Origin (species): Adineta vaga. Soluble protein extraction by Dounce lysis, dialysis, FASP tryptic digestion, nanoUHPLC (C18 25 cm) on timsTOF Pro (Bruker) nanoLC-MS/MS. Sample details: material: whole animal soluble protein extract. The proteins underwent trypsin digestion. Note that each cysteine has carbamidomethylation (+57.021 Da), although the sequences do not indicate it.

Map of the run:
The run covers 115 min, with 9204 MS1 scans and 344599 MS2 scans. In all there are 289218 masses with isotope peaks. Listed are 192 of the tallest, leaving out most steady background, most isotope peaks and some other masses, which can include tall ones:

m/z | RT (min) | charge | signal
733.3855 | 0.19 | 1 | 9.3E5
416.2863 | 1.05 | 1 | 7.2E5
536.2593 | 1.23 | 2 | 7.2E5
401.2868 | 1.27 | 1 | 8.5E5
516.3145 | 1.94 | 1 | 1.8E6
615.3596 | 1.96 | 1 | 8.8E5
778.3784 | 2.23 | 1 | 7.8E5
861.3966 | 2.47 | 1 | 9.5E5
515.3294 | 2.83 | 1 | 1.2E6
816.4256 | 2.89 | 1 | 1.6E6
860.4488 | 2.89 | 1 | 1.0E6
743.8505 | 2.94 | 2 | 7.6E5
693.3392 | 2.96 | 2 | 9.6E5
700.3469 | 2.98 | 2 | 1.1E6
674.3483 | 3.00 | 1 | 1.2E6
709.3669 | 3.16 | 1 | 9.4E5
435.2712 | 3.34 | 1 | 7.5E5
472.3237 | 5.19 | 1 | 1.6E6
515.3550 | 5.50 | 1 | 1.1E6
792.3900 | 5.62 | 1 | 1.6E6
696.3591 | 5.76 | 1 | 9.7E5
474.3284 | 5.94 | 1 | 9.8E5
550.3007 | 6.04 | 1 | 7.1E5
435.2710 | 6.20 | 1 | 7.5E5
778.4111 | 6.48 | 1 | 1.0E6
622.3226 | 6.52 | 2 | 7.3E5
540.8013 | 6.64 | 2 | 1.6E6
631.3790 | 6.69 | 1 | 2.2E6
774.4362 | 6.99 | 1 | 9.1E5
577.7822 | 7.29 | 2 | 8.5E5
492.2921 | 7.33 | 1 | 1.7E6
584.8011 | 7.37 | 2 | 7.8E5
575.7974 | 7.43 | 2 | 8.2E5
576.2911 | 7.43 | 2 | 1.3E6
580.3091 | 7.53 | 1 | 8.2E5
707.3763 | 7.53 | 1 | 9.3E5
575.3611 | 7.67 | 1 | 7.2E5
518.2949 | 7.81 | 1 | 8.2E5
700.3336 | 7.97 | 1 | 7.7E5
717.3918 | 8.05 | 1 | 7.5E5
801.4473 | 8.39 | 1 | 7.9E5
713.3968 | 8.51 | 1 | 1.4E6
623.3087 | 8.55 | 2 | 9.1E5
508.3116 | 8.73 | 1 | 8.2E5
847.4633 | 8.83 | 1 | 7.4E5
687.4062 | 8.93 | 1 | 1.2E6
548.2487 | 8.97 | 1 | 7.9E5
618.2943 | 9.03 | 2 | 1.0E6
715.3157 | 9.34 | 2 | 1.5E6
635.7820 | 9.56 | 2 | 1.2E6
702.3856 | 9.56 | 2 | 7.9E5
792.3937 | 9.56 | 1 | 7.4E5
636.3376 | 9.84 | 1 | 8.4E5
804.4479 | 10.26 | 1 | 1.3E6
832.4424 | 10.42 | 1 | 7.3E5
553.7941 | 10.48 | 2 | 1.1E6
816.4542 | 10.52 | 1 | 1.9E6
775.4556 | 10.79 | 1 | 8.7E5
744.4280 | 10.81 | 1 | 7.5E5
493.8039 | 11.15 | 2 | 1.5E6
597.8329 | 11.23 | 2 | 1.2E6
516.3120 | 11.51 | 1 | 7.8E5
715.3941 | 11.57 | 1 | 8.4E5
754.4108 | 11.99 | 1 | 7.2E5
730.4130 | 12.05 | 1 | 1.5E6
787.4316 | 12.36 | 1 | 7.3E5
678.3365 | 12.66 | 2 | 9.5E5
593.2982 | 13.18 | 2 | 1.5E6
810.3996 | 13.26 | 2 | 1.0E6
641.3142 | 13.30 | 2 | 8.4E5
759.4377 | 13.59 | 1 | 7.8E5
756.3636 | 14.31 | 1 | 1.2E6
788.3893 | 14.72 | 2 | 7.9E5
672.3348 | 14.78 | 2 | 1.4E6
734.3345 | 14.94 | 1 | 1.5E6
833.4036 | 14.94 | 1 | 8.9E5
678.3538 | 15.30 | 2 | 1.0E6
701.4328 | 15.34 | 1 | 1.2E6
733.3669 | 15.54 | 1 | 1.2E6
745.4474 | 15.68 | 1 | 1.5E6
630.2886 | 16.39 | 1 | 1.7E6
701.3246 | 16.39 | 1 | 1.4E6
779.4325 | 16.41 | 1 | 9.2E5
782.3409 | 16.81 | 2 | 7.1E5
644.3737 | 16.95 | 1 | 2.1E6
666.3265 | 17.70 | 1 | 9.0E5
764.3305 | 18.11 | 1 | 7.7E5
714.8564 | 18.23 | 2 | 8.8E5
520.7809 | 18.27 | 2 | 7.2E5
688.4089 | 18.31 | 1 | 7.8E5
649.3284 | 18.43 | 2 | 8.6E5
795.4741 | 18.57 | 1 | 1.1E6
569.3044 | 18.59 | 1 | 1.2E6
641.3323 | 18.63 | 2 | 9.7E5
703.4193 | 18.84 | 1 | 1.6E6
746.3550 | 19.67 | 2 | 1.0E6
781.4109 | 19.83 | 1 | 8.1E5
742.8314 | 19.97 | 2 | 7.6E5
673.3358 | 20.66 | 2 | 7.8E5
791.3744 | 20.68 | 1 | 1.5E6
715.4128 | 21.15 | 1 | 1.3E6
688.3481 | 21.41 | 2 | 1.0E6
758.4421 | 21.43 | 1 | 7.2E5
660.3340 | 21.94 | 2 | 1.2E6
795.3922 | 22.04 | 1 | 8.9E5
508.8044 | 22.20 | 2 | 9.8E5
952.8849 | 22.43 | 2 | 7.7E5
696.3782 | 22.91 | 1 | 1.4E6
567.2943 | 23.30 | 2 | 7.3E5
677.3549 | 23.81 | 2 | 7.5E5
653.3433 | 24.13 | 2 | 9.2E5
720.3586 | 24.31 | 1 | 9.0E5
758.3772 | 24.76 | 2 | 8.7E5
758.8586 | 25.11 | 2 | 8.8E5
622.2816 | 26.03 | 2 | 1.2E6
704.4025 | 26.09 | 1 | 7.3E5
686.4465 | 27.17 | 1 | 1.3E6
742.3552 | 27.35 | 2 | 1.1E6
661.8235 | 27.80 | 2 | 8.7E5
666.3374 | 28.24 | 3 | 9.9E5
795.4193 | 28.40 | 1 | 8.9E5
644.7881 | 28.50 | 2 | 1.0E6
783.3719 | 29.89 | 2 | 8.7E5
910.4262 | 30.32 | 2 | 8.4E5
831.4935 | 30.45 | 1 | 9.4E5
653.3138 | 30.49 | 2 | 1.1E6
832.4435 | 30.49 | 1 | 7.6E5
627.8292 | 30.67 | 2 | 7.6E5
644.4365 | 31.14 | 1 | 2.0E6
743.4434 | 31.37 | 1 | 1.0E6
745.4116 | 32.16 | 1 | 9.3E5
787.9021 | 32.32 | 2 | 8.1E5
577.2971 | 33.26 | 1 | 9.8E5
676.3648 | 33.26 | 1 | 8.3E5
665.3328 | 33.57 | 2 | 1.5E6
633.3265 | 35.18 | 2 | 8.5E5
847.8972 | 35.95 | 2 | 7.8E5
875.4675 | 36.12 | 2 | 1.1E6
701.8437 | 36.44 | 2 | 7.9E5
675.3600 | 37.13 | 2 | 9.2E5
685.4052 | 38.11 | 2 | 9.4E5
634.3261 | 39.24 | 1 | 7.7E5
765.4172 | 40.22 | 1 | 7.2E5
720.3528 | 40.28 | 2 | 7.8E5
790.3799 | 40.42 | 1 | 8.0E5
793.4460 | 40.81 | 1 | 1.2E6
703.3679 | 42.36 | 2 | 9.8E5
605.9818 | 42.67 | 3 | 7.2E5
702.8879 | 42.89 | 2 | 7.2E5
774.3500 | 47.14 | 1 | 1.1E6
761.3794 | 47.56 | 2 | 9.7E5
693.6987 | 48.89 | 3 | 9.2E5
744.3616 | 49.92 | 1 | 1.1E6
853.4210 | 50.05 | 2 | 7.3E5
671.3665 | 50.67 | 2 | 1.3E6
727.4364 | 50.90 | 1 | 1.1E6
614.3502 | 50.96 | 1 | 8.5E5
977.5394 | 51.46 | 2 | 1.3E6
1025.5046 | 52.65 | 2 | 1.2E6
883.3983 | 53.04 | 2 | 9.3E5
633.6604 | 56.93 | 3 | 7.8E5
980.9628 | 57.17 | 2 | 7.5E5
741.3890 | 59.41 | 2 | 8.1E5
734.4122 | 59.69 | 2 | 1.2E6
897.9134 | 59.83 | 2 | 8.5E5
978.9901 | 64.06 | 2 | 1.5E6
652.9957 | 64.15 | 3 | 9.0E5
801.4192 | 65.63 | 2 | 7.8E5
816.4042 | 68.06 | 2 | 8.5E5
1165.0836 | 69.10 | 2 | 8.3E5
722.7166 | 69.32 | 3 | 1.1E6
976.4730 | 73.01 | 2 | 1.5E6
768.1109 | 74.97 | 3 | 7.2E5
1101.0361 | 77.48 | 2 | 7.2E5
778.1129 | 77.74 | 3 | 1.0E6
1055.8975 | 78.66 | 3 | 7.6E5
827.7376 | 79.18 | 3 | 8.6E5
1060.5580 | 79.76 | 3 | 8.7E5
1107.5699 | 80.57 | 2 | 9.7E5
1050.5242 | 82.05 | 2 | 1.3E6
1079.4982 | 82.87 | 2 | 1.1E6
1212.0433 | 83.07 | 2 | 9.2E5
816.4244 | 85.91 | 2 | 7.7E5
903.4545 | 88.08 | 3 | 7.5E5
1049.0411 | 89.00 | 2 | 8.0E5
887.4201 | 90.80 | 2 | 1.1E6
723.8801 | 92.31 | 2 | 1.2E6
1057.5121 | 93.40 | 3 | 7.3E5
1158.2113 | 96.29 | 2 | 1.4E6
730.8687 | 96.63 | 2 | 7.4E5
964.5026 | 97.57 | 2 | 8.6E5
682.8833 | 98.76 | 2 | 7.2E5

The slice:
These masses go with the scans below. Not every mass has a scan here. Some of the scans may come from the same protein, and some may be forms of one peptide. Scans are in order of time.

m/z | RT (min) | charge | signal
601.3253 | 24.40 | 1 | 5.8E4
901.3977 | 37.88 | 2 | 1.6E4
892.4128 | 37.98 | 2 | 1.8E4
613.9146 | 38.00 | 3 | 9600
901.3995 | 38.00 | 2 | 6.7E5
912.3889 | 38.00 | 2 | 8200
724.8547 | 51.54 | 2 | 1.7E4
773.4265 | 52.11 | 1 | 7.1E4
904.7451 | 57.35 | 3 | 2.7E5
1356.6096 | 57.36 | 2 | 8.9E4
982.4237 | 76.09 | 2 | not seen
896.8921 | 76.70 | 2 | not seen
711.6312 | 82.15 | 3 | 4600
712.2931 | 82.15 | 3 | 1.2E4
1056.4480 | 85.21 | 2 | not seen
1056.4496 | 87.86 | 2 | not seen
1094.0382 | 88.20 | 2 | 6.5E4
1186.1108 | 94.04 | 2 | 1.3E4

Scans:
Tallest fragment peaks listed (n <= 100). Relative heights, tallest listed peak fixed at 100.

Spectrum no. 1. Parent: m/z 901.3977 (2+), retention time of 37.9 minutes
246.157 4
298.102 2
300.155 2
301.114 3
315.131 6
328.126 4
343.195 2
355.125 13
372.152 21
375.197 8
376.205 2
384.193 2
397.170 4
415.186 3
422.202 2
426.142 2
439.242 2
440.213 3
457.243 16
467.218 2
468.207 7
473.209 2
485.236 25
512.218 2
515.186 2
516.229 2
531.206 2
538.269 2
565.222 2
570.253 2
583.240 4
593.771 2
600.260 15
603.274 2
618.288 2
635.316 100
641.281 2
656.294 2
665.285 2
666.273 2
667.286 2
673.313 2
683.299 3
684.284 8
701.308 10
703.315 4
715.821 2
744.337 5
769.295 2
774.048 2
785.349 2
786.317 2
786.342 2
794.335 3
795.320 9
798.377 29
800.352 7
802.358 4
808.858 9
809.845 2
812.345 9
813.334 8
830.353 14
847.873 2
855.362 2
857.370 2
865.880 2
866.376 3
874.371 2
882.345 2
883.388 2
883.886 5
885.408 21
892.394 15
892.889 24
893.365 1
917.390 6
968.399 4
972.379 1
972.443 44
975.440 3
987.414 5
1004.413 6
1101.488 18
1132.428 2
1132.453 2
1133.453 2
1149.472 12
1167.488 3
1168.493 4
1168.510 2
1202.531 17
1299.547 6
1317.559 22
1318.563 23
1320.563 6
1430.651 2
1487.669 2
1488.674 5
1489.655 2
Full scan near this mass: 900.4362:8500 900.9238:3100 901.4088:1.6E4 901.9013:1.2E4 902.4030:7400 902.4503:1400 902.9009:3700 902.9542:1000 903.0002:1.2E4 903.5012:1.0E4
Peak labels: 246.157: y2, 298.102: b3-NH3, 300.155: internal EGI, 301.114: internal NEG, 315.131: b3, 355.125: b4-NH3, 372.152: b4, 375.197: y3, 415.186: internal EGID, 457.243: a5, 468.207: b5-NH3, 485.236: b5, 538.269: y4, 583.240: b6-NH3, 600.260: b6, 618.288: y5-NH3, 635.316: y5, 673.313: a7, 683.299: b7-H2O, 684.284: b7-NH3, 701.308: b7, 715.821: y12++, 744.337: y13++, 798.377: y6, 800.352: y14-NH3++, 802.358: a8, 808.858: y14++, 812.345: b8-H2O, 813.334: b8-NH3, 830.353: b8, 857.370: y15-NH3++, 865.880: y15++, 866.376: y15++ isotope, 885.408: y7, 892.394: p-H2O++, 892.889: p-NH3++, 917.390: b9, 972.443: y8, 1004.413: b10, 1101.488: y9, 1149.472: b11-H2O, 1167.488: b11, 1168.493: b11 isotope, 1202.531: y10, 1299.547: y11-H2O, 1317.559: y11, 1318.563: y11 isotope, 1430.651: y12, 1487.669: y13
Rank 1: ANEGIDTESSYPYEAR
Estimated probability: 0.99
Protein: Peptidase C1A papain C-terminal domain-containing protein (XAT740_LOCUS38536, A0A815RQ64, Adineta ricciae)

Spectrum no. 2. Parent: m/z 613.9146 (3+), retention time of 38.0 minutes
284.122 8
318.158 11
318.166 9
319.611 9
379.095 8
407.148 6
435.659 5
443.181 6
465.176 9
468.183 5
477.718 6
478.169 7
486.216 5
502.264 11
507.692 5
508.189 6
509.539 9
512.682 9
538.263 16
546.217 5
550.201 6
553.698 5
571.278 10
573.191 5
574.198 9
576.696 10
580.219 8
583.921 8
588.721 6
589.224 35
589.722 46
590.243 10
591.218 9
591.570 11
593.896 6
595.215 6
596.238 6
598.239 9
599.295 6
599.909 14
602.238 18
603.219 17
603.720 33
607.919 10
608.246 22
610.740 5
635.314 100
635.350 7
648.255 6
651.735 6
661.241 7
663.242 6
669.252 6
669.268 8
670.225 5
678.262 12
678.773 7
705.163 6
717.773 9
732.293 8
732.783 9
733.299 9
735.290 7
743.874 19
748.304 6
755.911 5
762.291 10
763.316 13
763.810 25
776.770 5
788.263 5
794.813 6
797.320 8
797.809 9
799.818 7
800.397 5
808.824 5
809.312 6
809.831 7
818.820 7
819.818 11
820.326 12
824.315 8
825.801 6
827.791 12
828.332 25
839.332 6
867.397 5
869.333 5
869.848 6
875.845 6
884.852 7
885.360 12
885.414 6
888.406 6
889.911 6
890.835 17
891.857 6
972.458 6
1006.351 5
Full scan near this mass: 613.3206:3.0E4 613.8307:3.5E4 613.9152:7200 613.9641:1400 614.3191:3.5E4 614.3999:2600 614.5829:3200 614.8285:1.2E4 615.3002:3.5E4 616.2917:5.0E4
Peak labels: 318.158: y5++, 477.718: y8-H2O++, 538.263: y4, 590.243: y15+++, 607.919: p-H2O+++, 608.246: p-NH3+++, 635.314: y5, 669.252: y11-H2O++, 678.262: y11++, 763.316: y13++, 818.820: y14-H2O++, 867.397: y7-H2O, 875.845: y15-H2O++, 884.852: y15++, 885.360: y15++ isotope, 885.414: y7, 972.458: y8
Rank 1: ANEGIDTESSYPYEAR plus a calcium ion in place of two protons (+37.947 Da), site not determined
Estimated probability: 0.40
Protein: Peptidase C1A papain C-terminal domain-containing protein (XAT740_LOCUS38536, A0A815RQ64, Adineta ricciae), if the peptide is right

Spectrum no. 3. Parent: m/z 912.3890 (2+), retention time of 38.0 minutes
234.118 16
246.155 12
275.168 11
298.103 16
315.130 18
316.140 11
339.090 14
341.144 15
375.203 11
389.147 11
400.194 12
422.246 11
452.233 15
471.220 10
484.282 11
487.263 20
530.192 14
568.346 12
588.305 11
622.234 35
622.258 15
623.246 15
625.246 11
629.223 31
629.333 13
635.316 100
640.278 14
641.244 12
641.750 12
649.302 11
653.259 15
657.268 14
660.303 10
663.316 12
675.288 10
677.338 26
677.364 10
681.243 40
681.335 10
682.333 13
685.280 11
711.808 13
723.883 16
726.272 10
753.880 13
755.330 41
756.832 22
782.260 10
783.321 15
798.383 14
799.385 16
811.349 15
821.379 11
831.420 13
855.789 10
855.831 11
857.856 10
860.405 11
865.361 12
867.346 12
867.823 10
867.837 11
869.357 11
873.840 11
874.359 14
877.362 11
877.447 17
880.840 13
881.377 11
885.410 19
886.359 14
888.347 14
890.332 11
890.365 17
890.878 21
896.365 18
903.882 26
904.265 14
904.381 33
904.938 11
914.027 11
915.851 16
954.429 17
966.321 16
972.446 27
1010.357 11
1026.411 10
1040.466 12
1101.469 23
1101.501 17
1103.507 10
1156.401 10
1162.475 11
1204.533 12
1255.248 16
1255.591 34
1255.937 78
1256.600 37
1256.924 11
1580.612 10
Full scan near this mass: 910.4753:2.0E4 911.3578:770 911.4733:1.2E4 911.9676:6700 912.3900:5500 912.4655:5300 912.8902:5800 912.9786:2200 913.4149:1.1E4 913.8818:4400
Relative to scan 1, this peptide measures about 21.98 Da heavier. Recurring here: that scan's b3, y2, y3, y5, y6, y7, y8 and y9. Shifted by that mass, divided by the ion's charge: scan 1's b6 to 622.234, b10 to 1026.411, y13++ to 755.330.
Peak labels: 246.155: y2, 298.103: b3-NH3, 315.130: b3, 375.203: y3, 622.234: b6, 635.316: y5, 755.330: y13++, 798.383: y6, 811.349: y14-NH3++, 885.410: y7, 903.882: p-NH3++, 904.381: p-NH3++ isotope, 954.429: y8-H2O, 972.446: y8, 1026.411: b10, 1101.501: y9
Rank 1: ANEGIDTESSYPYEAR with a sodium ion in place of a proton (+21.982 Da) (unlocalised)
Estimated probability: 0.90
Protein: Peptidase C1A papain C-terminal domain-containing protein (XAT740_LOCUS38536, A0A815RQ64, Adineta ricciae)

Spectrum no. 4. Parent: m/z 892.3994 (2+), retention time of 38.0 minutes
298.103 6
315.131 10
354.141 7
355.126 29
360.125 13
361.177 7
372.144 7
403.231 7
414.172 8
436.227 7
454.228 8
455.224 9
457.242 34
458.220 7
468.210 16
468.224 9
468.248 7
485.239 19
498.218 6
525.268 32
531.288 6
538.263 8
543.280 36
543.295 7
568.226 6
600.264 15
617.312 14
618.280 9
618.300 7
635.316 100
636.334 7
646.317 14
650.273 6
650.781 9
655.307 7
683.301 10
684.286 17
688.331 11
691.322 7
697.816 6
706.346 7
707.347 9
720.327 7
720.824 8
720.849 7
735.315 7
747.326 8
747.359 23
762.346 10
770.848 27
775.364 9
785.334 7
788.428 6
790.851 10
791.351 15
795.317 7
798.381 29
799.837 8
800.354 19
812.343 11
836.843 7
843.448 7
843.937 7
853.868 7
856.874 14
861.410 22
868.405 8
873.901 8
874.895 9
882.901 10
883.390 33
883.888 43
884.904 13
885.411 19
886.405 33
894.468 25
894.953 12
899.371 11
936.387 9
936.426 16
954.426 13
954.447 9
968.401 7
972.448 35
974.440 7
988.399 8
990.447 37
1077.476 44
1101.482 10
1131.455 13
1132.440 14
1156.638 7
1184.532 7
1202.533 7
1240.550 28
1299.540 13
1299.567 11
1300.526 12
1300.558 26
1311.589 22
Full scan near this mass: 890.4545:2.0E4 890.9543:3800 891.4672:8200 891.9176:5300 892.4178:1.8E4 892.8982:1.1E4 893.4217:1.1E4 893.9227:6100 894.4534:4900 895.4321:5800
Relative to scan 1, the neutral mass is about 18.00 Da lighter. The peaks in common include that scan's b5, b6, y4, y5, y6, y7, y8 and y9. Shifted by that mass, divided by the ion's charge: scan 1's b7 to 683.301, b8 to 812.343, y10 to 1184.532, y11 to 1299.540, y15++ to 856.874.
Peak labels: 298.103: b3-NH3, 315.131: b3, 354.141: b4-H2O, 355.126: b4-NH3, 372.144: b4, 457.242: a5, 468.210: b5-NH3, 485.239: b5, 538.263: y4, 600.264: b6, 617.312: y5-H2O, 618.280: y5-NH3, 635.316: y5, 650.273: y11++, 655.307: a7, 683.301: b7, 697.816: y12-H2O++, 790.851: y14-H2O++, 791.351: y14-NH3++, 795.317: b8-NH3, 798.381: y6, 799.837: y14++, 812.343: b8, 856.874: y15++, 883.390: p-H2O++, 883.888: p-NH3++, 885.411: y7, 899.371: b9, 954.426: y8-H2O, 968.401: b10-H2O, 972.448: y8, 1101.482: y9, 1131.455: b11-H2O, 1132.440: b11-NH3, 1184.532: y10, 1299.540: y11
Rank 1: ANEGIDT[-18.0106]ESSYPYEAR
Estimated probability: 0.65
Other possibilities: ANEGID[-18.0106]TESSYPYEAR (0.15); ANEGIDTE[-18.0106]SSYPYEAR (0.10)
The doubt is over which residue is modified.
Protein: Peptidase C1A papain C-terminal domain-containing protein (XAT740_LOCUS38536, A0A815RQ64, Adineta ricciae)

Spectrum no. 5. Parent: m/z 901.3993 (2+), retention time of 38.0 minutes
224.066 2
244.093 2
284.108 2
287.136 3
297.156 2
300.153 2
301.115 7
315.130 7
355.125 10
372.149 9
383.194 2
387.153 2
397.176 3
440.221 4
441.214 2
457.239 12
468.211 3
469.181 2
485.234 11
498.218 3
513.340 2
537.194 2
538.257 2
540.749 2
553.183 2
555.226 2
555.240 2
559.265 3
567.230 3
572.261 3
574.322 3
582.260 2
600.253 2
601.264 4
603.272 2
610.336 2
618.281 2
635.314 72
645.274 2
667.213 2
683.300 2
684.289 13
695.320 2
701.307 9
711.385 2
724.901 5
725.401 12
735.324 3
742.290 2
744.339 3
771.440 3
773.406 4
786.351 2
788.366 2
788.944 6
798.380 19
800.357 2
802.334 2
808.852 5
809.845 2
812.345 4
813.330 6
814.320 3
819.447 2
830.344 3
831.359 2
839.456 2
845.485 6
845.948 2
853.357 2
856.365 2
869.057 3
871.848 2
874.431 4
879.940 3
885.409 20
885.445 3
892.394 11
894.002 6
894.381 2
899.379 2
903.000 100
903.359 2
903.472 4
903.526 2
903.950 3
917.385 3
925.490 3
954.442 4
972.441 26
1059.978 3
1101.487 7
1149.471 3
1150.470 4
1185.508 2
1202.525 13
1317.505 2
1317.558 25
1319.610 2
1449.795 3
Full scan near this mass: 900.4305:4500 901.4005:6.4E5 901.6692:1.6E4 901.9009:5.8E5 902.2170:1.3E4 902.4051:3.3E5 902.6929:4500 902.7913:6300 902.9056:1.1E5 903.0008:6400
The same precursor as scan 1 and at about the same time. Shared peaks include that scan's y6, y7, y8, y9, y10, y11, y13++ and y14++.
Peak labels: 244.093: internal NE, 287.136: a3, 300.153: internal EGI, 301.115: internal NEG, 315.130: b3, 355.125: b4-NH3, 372.149: b4, 457.239: a5, 468.211: b5-NH3, 485.234: b5, 538.257: y4, 582.260: b6-H2O, 600.253: b6, 618.281: y5-NH3, 635.314: y5, 683.300: b7-H2O, 684.289: b7-NH3, 701.307: b7, 735.324: y13-H2O++, 744.339: y13++, 798.380: y6, 800.357: y14-NH3++, 808.852: y14++, 812.345: b8-H2O, 813.330: b8-NH3, 830.344: b8, 885.409: y7, 892.394: p-H2O++, 899.379: b9-H2O, 917.385: b9, 954.442: y8-H2O, 972.441: y8, 1101.487: y9, 1149.471: b11-H2O, 1150.470: b11-NH3, 1185.508: y10-NH3, 1202.525: y10, 1317.558: y11
Rank 1: ANEGIDTESSYPYEAR
Estimated probability: 0.99
Protein: Peptidase C1A papain C-terminal domain-containing protein (XAT740_LOCUS38536, A0A815RQ64, Adineta ricciae)

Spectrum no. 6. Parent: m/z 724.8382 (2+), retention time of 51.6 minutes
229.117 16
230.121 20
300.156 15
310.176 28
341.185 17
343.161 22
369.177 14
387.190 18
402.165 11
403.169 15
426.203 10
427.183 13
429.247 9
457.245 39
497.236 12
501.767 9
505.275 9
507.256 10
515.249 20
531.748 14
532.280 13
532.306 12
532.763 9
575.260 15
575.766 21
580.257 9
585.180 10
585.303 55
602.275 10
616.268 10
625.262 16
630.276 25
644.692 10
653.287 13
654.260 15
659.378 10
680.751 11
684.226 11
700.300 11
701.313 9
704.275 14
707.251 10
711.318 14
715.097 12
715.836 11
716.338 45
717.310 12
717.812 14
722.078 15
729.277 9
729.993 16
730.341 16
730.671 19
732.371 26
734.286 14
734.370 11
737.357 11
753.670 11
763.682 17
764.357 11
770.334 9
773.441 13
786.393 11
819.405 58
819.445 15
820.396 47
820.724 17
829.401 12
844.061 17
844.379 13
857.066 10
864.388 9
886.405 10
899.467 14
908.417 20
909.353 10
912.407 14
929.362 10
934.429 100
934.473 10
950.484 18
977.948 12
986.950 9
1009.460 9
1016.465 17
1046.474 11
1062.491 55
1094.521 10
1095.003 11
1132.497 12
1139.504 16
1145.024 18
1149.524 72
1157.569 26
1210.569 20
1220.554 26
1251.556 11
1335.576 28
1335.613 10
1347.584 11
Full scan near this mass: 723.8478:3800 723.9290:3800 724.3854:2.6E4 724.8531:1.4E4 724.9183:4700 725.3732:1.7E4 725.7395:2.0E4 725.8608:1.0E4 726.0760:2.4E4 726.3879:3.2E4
Peak labels: 229.117: b2, 300.156: b3, 310.176: y2, 369.177: b4-H2O, 387.190: b4, 402.165: internal DASQ, 457.245: y3, 497.236: b5-H2O, 515.249: b5, 531.748: y8++, 575.260: y9++, 575.766: y9++ isotope, 585.303: y4, 602.275: y10-NH3++, 630.276: b6, 715.836: p-H2O++, 717.310: b7, 732.371: y5, 819.405: y6, 864.388: b8, 934.429: y7, 1062.491: y8, 1132.497: y9-NH3, 1139.504: b10, 1149.524: y9, 1220.554: y10, 1335.576: y11
Rank 1: IDASQDSFQFYK
Estimated probability: 0.99
Protein: Peptidase C1A papain C-terminal domain-containing protein (XAT740_LOCUS38536, A0A815RQ64, Adineta ricciae)

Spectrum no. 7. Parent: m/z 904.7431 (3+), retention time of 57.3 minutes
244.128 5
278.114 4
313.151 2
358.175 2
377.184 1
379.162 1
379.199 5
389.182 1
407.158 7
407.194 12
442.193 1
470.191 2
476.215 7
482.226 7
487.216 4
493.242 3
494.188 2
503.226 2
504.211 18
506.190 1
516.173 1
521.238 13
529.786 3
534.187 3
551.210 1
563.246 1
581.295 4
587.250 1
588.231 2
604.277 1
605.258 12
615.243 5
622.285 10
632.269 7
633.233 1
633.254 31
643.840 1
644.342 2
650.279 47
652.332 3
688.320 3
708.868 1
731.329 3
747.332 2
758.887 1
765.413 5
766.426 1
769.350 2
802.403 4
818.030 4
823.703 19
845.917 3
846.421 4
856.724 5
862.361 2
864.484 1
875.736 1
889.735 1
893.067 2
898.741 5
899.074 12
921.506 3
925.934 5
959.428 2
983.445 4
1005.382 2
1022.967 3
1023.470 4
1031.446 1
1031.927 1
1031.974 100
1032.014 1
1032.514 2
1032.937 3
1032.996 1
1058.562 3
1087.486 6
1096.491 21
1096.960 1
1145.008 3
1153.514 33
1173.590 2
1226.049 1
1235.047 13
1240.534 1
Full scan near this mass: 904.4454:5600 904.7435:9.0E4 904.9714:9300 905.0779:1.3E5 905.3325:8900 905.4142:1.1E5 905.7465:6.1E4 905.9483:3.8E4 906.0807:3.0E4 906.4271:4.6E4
Peak labels: 244.128: b3, 278.114: internal YN, 377.184: internal VYN, 379.199: a4, 389.182: b4-H2O, 407.158: internal YNE, 407.194: b4, 482.226: y4, 493.242: a5, 503.226: b5-H2O, 504.211: b5-NH3, 521.238: b5, 529.786: y10++, 581.295: y5, 622.285: a6, 632.269: b6-H2O, 633.254: b6-NH3, 643.840: y12++, 644.342: y12++ isotope, 650.279: b6, 652.332: y6, 747.332: b7, 758.887: y14++, 765.413: y7, 802.403: y15++, 823.703: y22+++, 845.917: y16++, 846.421: y16++ isotope, 856.724: y23+++, 862.361: b8, 864.484: y8, 875.736: y24+++, 898.741: p-H2O+++, 899.074: p-NH3+++, 921.506: y9, 925.934: y17++, 983.445: y18++, 1022.967: y19-H2O++, 1023.470: y19-NH3++, 1031.974: y19++, 1058.562: y10, 1087.486: y20-H2O++, 1096.491: y20++, 1145.008: y21-NH3++, 1153.514: y21++, 1173.590: y11, 1226.049: b23++, 1235.047: y22++
Rank 1: SGVYNEPDCSSTELDHGVLAVGYDK
Estimated probability: 0.99
Protein: Peptidase C1A papain C-terminal domain-containing protein (XAT740_LOCUS38536, A0A815RQ64, Adineta ricciae)

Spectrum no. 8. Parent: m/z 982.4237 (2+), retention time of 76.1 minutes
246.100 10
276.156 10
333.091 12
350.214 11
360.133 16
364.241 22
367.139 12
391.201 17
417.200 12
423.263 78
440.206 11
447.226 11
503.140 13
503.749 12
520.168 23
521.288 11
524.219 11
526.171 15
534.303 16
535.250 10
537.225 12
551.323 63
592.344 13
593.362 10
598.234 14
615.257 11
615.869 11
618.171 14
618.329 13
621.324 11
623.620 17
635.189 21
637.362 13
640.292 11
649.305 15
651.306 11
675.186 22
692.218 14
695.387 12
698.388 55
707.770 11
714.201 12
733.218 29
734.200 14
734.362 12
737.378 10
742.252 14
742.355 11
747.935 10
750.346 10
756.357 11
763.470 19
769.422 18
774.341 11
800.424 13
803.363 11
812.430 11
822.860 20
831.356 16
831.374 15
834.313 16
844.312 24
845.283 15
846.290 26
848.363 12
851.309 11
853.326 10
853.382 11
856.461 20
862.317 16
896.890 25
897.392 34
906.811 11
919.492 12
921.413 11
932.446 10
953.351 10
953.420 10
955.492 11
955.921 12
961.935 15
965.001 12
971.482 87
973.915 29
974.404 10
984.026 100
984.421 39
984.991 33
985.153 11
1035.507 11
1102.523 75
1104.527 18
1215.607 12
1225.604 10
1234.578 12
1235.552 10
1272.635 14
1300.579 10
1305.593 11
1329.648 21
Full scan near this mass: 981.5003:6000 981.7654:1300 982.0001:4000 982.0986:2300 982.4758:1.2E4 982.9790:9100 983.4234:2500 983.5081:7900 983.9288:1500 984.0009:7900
Peak labels: 360.133: b4, 423.263: y3, 503.140: b5-NH3, 520.168: b5, 551.323: y4, 618.171: b6-NH3, 635.189: b6, 675.186: b7-NH3, 692.218: b7, 698.388: y5, 769.422: y6, 822.860: y15-NH3++, 831.374: y15++, 844.312: b9-H2O, 845.283: b9-NH3, 856.461: y7, 862.317: b9, 896.890: y16++, 897.392: y16++ isotope, 971.482: y8, 973.915: p-NH3++, 1102.523: y9, 1215.607: y10, 1272.635: y11, 1329.648: y12
Rank 1: GNMGCDGGLMDSAFQYIK
Estimated probability: 0.99
Protein: Peptidase C1A papain C-terminal domain-containing protein (XAT740_LOCUS38536, A0A815RQ64, Adineta ricciae)

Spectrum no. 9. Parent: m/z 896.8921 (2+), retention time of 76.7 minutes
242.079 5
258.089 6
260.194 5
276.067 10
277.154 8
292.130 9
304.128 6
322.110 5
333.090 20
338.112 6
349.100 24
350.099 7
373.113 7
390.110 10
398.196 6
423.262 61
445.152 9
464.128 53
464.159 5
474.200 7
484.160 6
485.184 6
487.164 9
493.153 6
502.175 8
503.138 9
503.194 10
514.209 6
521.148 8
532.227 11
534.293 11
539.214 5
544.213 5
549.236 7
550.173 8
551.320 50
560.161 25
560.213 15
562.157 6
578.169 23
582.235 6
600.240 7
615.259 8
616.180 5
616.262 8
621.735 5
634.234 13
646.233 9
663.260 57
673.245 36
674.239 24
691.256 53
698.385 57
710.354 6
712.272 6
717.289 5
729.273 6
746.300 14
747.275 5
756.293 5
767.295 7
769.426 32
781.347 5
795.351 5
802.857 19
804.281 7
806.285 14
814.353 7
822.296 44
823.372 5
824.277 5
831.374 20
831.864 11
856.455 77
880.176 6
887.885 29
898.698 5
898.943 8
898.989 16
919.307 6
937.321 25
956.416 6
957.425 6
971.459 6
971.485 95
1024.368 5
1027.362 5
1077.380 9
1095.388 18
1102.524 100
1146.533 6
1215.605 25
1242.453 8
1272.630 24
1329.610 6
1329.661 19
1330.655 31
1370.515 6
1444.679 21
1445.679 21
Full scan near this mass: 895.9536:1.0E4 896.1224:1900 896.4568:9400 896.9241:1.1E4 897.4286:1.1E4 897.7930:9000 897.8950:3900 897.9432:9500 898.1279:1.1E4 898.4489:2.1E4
Against scan 8, this peptide measures about 171.06 Da lighter. Recurring here: that scan's y6, y7, y8, y9, y10, y11, y12 and y15++. Shifted by that mass: scan 8's b5 to 349.100 (b3 here), b6 to 464.128 (b4 here), b7 to 521.148 (b5 here), b9 to 691.256 (b7 here).
Peak labels: 260.194: y2, 276.067: internal CD, 277.154: internal YI, 292.130: internal QY, 349.100: b3, 390.110: internal GCDG, 423.262: y3, 464.128: b4, 493.153: a5, 503.138: b5-H2O, 521.148: b5, 534.293: y4-NH3, 550.173: a6, 551.320: y4, 560.161: b6-H2O, 578.169: b6, 663.260: a7, 673.245: b7-H2O, 691.256: b7, 698.385: y5, 769.426: y6, 802.857: y14++, 804.281: b8-H2O, 822.296: b8, 831.374: y15++, 856.455: y7, 887.885: p-H2O++, 919.307: b9-H2O, 937.321: b9, 971.485: y8, 1024.368: b10, 1077.380: b11-H2O, 1095.388: b11, 1102.524: y9, 1215.605: y10, 1242.453: b12, 1272.630: y11, 1329.661: y12, 1330.655: y12 isotope, 1370.515: b13, 1444.679: y13, 1445.679: y13 isotope
Rank 1: MGCDGGLMDSAFQYIK
Estimated probability: 0.99
Protein: Peptidase C1A papain C-terminal domain-containing protein (XAT740_LOCUS38536, A0A815RQ64, Adineta ricciae)

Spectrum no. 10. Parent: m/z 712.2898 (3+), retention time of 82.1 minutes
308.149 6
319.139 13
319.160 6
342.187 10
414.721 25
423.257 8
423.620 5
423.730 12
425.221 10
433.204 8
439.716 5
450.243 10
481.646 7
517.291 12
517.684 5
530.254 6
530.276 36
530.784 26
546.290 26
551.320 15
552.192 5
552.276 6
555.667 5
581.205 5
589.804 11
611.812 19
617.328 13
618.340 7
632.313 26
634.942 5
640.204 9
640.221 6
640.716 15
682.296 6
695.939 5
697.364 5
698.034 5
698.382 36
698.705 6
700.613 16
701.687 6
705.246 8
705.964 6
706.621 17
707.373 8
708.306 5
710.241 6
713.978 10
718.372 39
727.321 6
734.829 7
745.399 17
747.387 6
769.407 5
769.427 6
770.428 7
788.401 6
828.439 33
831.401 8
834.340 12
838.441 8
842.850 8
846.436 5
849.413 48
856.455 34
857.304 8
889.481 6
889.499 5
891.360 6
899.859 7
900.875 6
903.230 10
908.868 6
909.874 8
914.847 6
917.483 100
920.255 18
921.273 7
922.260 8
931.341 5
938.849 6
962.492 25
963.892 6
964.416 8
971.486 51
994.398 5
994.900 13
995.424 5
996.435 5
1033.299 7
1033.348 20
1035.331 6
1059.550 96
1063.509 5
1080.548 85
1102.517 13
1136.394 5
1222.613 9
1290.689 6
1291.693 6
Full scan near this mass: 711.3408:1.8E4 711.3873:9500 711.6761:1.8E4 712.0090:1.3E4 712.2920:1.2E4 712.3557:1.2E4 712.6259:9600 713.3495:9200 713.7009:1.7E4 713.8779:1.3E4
Compared with scan 8, the neutral mass is about 171.01 Da heavier. Shared peaks include scan 8's y3, y4, y5, y6, y7, y8 and y9. Moved by the same mass: scan 8's b9 to 1033.348 (b10 here).
Peak labels: 319.139: b3, 423.257: y3, 551.320: y4, 698.382: y5, 706.621: p-NH3+++, 734.829: y13++, 769.427: y6, 834.340: y15-H2O++, 838.441: y7-H2O, 856.455: y7, 899.859: y16-H2O++, 903.230: b9-NH3, 908.868: y16++, 920.255: b9, 971.486: y8, 994.398: y18++, 1033.348: b10, 1102.517: y9
Rank 1: FGNMGCDGGLMDSAFQYIK and an aluminium ion in place of three protons (+23.958 Da), position not fixed by the fragments
Estimated probability: 0.90
Protein: Peptidase C1A papain C-terminal domain-containing protein (XAT740_LOCUS38536, A0A815RQ64, Adineta ricciae)

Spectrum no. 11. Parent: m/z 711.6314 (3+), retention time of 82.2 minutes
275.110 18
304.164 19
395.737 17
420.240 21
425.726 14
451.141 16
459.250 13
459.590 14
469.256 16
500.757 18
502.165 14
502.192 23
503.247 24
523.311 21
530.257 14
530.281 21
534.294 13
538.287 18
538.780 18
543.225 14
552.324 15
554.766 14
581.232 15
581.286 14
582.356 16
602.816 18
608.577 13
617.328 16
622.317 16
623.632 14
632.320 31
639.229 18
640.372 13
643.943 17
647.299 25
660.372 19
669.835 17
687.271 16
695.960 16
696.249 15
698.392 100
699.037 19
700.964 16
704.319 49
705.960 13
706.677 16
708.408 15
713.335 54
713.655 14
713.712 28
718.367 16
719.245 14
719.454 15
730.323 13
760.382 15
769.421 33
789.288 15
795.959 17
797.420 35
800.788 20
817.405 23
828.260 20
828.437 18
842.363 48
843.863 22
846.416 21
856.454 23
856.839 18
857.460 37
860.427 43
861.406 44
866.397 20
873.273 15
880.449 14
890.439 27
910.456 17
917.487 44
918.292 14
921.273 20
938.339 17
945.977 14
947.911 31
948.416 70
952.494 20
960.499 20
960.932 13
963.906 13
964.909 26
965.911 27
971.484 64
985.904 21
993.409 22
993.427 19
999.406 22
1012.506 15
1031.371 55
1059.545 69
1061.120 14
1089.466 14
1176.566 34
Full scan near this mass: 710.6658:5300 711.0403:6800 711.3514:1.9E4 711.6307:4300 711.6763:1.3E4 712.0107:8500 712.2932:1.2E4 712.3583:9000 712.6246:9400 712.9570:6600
Relative to scan 10, the neutral mass is about 1.98 Da lighter. Recurring here: scan 10's y5, y6, y7 and y8. Moved by the same mass, divided by the ion's charge: that scan's b9 to 918.292, b10 to 1031.371, y18++ to 993.409.
Peak labels: 534.294: y4-NH3, 698.392: y5, 705.960: p-NH3+++, 769.421: y6, 842.363: y15++, 856.454: y7, 918.292: b9, 964.909: y17++, 971.484: y8, 993.409: y18++, 1031.371: b10
Rank 1: FGNMGCDGGLMDSAFQYIK with a sodium ion in place of a proton (+21.982 Da); the site is not settled
Estimated probability: 0.90
Protein: Peptidase C1A papain C-terminal domain-containing protein (XAT740_LOCUS38536, A0A815RQ64, Adineta ricciae)

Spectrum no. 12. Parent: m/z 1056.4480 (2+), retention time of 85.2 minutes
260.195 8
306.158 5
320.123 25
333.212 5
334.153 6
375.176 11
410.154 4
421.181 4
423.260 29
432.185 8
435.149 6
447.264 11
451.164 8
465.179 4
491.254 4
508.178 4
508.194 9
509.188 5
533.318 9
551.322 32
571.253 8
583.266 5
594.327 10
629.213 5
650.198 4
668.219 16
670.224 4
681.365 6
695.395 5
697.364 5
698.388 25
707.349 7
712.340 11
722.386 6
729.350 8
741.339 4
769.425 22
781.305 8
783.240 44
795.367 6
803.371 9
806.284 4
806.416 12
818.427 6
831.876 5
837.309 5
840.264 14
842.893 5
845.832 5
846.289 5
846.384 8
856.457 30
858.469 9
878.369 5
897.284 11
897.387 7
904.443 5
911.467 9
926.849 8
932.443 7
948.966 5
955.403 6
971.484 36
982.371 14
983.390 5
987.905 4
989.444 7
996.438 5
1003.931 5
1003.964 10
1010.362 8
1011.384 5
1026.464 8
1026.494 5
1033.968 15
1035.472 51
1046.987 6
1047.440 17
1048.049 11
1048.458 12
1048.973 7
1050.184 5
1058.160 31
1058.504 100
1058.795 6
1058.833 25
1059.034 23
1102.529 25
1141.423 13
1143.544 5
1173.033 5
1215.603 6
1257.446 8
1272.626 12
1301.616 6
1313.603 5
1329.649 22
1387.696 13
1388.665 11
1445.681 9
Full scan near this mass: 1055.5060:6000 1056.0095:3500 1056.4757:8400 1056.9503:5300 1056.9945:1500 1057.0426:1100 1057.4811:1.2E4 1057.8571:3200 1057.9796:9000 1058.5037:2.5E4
Relative to scan 11, this peptide measures about 20.99 Da lighter. Recurring here: that scan's y5, y6, y7 and y8. Shifted by that mass: that scan's b9 to 897.284, b10 to 1010.362.
Peak labels: 260.195: y2, 320.123: b3, 423.260: y3, 451.164: b4, 508.178: b5, 551.322: y4, 650.198: b6-H2O, 668.219: b6, 681.365: y5-NH3, 698.388: y5, 769.425: y6, 783.240: b7, 840.264: b8, 856.457: y7, 897.284: b9, 971.484: y8, 982.371: a10, 1010.362: b10, 1047.440: p-H2O++, 1102.529: y9, 1141.423: b11, 1215.603: y10, 1272.626: y11, 1329.649: y12
Rank 1: FGN[+0.9840]MGCDGGLMDSAFQYIK
Estimated probability: 0.95
Protein: Peptidase C1A papain C-terminal domain-containing protein (XAT740_LOCUS38536, A0A815RQ64, Adineta ricciae)

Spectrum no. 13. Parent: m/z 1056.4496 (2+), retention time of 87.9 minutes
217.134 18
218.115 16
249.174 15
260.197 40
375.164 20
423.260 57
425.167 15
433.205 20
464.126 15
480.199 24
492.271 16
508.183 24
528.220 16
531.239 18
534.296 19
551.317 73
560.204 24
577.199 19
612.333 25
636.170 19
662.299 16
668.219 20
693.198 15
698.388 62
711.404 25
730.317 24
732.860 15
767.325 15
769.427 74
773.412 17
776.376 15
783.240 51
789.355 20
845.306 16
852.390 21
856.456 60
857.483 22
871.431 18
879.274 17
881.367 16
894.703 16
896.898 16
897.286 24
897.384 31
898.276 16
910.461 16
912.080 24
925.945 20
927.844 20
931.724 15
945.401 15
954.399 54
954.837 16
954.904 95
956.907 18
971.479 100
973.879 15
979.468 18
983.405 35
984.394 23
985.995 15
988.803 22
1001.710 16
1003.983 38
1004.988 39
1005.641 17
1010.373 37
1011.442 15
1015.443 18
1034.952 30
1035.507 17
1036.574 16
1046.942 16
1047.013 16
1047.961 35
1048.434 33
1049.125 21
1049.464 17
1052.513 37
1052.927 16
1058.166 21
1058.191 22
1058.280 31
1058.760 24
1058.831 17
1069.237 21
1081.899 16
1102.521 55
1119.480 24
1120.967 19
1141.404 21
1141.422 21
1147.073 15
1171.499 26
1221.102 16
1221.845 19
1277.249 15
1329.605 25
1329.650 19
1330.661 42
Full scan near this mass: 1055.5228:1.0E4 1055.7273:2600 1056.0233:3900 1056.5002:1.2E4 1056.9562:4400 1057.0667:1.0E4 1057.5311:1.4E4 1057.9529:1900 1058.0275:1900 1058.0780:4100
The same precursor as scan 12, but 3 min later. Recurring here: scan 12's y3, y4, y5, y6, y7, y8, y9 and y12.
Peak labels: 260.197: y2, 423.260: y3, 464.126: internal N[+0.9840]MGC, 508.183: b5, 534.296: y4-NH3, 551.317: y4, 668.219: b6, 698.388: y5, 769.427: y6, 783.240: b7, 856.456: y7, 879.274: b9-H2O, 896.898: y16++, 897.286: b9, 945.401: y17-H2O++, 954.399: y17++, 954.904: y17++ isotope, 971.479: y8, 1010.373: b10, 1102.521: y9, 1141.404: b11, 1329.650: y12
Rank 1: FGN[+0.9840]MGCDGGLMDSAFQYIK
Estimated probability: 0.75
Protein: Peptidase C1A papain C-terminal domain-containing protein (XAT740_LOCUS38536, A0A815RQ64, Adineta ricciae), if the peptide is right

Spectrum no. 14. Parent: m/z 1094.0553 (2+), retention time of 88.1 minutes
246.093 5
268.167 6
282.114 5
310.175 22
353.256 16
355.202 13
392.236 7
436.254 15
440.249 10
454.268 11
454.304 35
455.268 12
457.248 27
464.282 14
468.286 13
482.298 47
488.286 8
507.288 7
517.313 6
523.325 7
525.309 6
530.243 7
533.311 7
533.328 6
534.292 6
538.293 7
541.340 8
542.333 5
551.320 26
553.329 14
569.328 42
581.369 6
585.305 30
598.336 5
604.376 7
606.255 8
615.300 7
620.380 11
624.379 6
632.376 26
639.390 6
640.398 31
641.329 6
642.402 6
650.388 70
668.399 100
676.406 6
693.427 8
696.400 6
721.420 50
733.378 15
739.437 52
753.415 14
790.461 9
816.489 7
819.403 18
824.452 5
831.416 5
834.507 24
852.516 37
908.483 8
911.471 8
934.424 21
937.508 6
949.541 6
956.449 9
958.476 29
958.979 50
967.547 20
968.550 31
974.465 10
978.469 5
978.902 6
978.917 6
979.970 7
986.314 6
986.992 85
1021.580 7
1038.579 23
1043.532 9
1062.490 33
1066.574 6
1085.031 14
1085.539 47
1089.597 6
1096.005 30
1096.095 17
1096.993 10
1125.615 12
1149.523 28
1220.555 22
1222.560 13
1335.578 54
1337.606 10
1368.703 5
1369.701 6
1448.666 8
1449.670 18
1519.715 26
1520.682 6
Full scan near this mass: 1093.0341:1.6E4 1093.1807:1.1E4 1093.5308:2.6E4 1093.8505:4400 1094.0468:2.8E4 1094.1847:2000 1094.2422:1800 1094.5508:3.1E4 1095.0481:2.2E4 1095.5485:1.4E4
Peak labels: 268.167: internal LGP, 310.175: y2, 454.304: a5, 457.248: y3, 464.282: b5-H2O, 468.286: internal PISVA, 482.298: b5, 551.320: b6-H2O, 569.328: b6, 581.369: internal PISVAI, 585.305: y4, 640.398: a7, 650.388: b7-H2O, 668.399: b7, 721.420: b8-H2O, 739.437: b8, 819.403: y6, 834.507: b9-H2O, 852.516: b9, 934.424: y7, 949.541: b10-H2O, 958.476: y17++, 958.979: y17++ isotope, 967.547: b10, 978.469: y18-NH3++, 986.992: y18++, 1038.579: b11, 1043.532: y19++, 1062.490: y8, 1085.031: p-H2O++, 1085.539: p-NH3++, 1125.615: b12, 1149.523: y9, 1220.555: y10, 1335.578: y11, 1368.703: b14, 1369.701: b14 isotope, 1448.666: y12, 1519.715: y13
Rank 1: TLGPISVAIDASQDSFQFYK
Estimated probability: 0.50
Other possibilities: TIGPISVAIDASQDSFQFYK (0.50)
The I/L forms fit the peaks equally well.
Protein: Peptidase C1A papain C-terminal domain-containing protein (XAT740_LOCUS38536, A0A815RQ64, Adineta ricciae)

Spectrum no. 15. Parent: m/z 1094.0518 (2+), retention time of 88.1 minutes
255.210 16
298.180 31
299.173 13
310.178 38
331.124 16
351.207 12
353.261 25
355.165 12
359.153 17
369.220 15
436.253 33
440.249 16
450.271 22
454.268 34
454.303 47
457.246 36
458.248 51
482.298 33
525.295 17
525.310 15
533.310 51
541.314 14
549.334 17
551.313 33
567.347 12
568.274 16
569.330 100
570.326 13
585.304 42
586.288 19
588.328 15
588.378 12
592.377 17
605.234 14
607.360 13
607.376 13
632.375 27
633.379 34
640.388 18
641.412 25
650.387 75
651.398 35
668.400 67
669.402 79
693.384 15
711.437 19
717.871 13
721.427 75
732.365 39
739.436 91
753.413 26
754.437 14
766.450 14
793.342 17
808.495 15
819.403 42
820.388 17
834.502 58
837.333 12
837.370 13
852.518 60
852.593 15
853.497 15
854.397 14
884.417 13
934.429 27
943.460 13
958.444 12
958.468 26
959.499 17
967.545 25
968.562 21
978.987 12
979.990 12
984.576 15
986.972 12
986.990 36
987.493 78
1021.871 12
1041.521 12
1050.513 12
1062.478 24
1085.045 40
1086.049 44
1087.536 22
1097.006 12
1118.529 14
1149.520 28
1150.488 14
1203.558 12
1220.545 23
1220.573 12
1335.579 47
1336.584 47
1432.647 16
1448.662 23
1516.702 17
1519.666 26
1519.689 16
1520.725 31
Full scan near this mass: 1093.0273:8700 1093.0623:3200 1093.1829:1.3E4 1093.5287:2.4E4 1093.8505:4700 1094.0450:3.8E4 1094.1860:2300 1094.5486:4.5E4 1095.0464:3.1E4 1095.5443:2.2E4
Peak labels: 310.178: y2, 331.124: internal SQD, 351.207: b4-H2O, 369.220: b4, 454.303: a5, 457.246: y3, 482.298: b5, 551.313: b6-H2O, 568.274: y4-NH3, 569.330: b6, 585.304: y4, 650.387: b7-H2O, 668.400: b7, 711.437: a8, 721.427: b8-H2O, 732.365: y5, 739.436: b8, 819.403: y6, 834.502: b9-H2O, 852.518: b9, 934.429: y7, 958.468: y17++, 967.545: b10, 986.990: y18++, 987.493: y18++ isotope, 1062.478: y8, 1085.045: p-H2O++, 1149.520: y9, 1220.545: y10, 1335.579: y11, 1336.584: y11 isotope, 1448.662: y12, 1519.689: y13
Rank 1: TLGPISVAIDASQDSFQFYK
Estimated probability: 0.50
Other possibilities: TIGPISVAIDASQDSFQFYK (0.50)
The I/L forms fit the peaks equally well.
Protein: Peptidase C1A papain C-terminal domain-containing protein (XAT740_LOCUS38536, A0A815RQ64, Adineta ricciae)

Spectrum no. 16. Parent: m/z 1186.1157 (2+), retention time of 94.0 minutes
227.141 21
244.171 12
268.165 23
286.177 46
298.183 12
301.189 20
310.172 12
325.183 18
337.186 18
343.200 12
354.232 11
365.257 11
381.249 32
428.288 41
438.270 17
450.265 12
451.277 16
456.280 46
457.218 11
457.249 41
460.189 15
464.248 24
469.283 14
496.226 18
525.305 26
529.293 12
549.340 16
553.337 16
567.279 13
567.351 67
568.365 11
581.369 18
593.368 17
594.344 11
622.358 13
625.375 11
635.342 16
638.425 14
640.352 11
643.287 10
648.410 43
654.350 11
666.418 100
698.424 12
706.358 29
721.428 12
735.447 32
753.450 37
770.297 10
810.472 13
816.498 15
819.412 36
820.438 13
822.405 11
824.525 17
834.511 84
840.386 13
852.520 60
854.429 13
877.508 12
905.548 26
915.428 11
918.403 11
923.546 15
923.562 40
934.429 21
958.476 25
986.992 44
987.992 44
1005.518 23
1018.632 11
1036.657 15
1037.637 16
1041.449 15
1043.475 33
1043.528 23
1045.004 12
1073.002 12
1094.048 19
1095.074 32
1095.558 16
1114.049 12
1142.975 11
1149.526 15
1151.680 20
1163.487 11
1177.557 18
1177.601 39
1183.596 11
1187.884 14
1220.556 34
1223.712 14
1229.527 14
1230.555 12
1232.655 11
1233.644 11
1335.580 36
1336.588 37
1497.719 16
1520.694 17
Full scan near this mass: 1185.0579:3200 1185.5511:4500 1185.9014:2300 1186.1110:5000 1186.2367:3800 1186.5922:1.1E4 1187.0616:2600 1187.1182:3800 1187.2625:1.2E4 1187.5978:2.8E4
Peak labels: 268.165: b3-H2O, 286.177: b3, 310.172: y2, 343.200: internal ATLG, 381.249: b4-H2O, 428.288: a5, 438.270: b5-H2O, 456.280: b5, 457.249: y3, 553.337: b6, 581.369: internal PISVAI, 638.425: a7, 648.410: b7-H2O, 666.418: b7, 735.447: b8-H2O, 753.450: b8, 819.412: y6, 824.525: a9, 834.511: b9-H2O, 852.520: b9, 905.548: b10-H2O, 923.562: b10, 934.429: y7, 958.476: y17++, 986.992: y18++, 1018.632: b11-H2O, 1036.657: b11, 1043.528: y19++, 1094.048: y20++, 1149.526: y9, 1151.680: b12, 1177.601: p-NH3++, 1220.556: y10, 1335.580: y11, 1336.588: y11 isotope
Rank 1: IATLGPISVAIDASQDSFQFYK
Estimated probability: 0.50
Other possibilities: IATIGPISVAIDASQDSFQFYK (0.50)
The I/L forms fit the peaks equally well.
Protein: Peptidase C1A papain C-terminal domain-containing protein (XAT740_LOCUS38536, A0A815RQ64, Adineta ricciae)

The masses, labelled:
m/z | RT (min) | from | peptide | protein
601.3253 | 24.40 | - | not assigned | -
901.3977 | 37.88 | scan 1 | ANEGIDTESSYPYEAR | Peptidase C1A papain C-terminal domain-containing protein (A0A815RQ64)
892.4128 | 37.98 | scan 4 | ANEGIDT[-18.0106]ESSYPYEAR (site uncertain) | Peptidase C1A papain C-terminal domain-containing protein (A0A815RQ64)
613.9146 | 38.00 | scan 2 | ANEGIDTESSYPYEAR plus a calcium ion in place of two protons (+37.947 Da), site not determined (only a guess) | Peptidase C1A papain C-terminal domain-containing protein (A0A815RQ64), if the peptide is right
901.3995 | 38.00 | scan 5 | ANEGIDTESSYPYEAR | Peptidase C1A papain C-terminal domain-containing protein (A0A815RQ64)
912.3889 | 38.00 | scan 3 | ANEGIDTESSYPYEAR and a sodium ion in place of a proton (+21.982 Da), position not fixed by the fragments | Peptidase C1A papain C-terminal domain-containing protein (A0A815RQ64)
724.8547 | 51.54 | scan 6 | IDASQDSFQFYK | Peptidase C1A papain C-terminal domain-containing protein (A0A815RQ64)
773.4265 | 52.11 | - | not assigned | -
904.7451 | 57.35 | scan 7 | SGVYNEPDCSSTELDHGVLAVGYDK | Peptidase C1A papain C-terminal domain-containing protein (A0A815RQ64)
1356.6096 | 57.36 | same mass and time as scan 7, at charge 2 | SGVYNEPDCSSTELDHGVLAVGYDK | Peptidase C1A papain C-terminal domain-containing protein (A0A815RQ64)
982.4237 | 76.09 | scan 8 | GNMGCDGGLMDSAFQYIK | Peptidase C1A papain C-terminal domain-containing protein (A0A815RQ64)
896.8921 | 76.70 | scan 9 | MGCDGGLMDSAFQYIK | Peptidase C1A papain C-terminal domain-containing protein (A0A815RQ64)
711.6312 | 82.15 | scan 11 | FGNMGCDGGLMDSAFQYIK with a sodium ion in place of a proton (+21.982 Da); the site is not settled | Peptidase C1A papain C-terminal domain-containing protein (A0A815RQ64)
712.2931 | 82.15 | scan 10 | FGNMGCDGGLMDSAFQYIK plus an aluminium ion in place of three protons (+23.958 Da), site not determined | Peptidase C1A papain C-terminal domain-containing protein (A0A815RQ64)
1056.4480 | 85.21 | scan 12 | FGN[+0.9840]MGCDGGLMDSAFQYIK | Peptidase C1A papain C-terminal domain-containing protein (A0A815RQ64)
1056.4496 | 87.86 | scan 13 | FGN[+0.9840]MGCDGGLMDSAFQYIK (uncertain) | Peptidase C1A papain C-terminal domain-containing protein (A0A815RQ64), if the peptide is right
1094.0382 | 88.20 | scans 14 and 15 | TLGPISVAIDASQDSFQFYK (I or L uncertain) | Peptidase C1A papain C-terminal domain-containing protein (A0A815RQ64)
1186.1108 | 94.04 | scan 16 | IATLGPISVAIDASQDSFQFYK (I or L uncertain) | Peptidase C1A papain C-terminal domain-containing protein (A0A815RQ64)

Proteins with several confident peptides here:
- Scans 1, 3, 4, 5, 6, 7, 8, 9, 10, 11, 12, 14, 15 and 16: 8 peptides of Peptidase C1A papain C-terminal domain-containing protein (XAT740_LOCUS38536, A0A815RQ64, Adineta ricciae). These scans cover residues 84-118 and 151-197 of its 241 residues. Scans 2 and 13 may belong here too.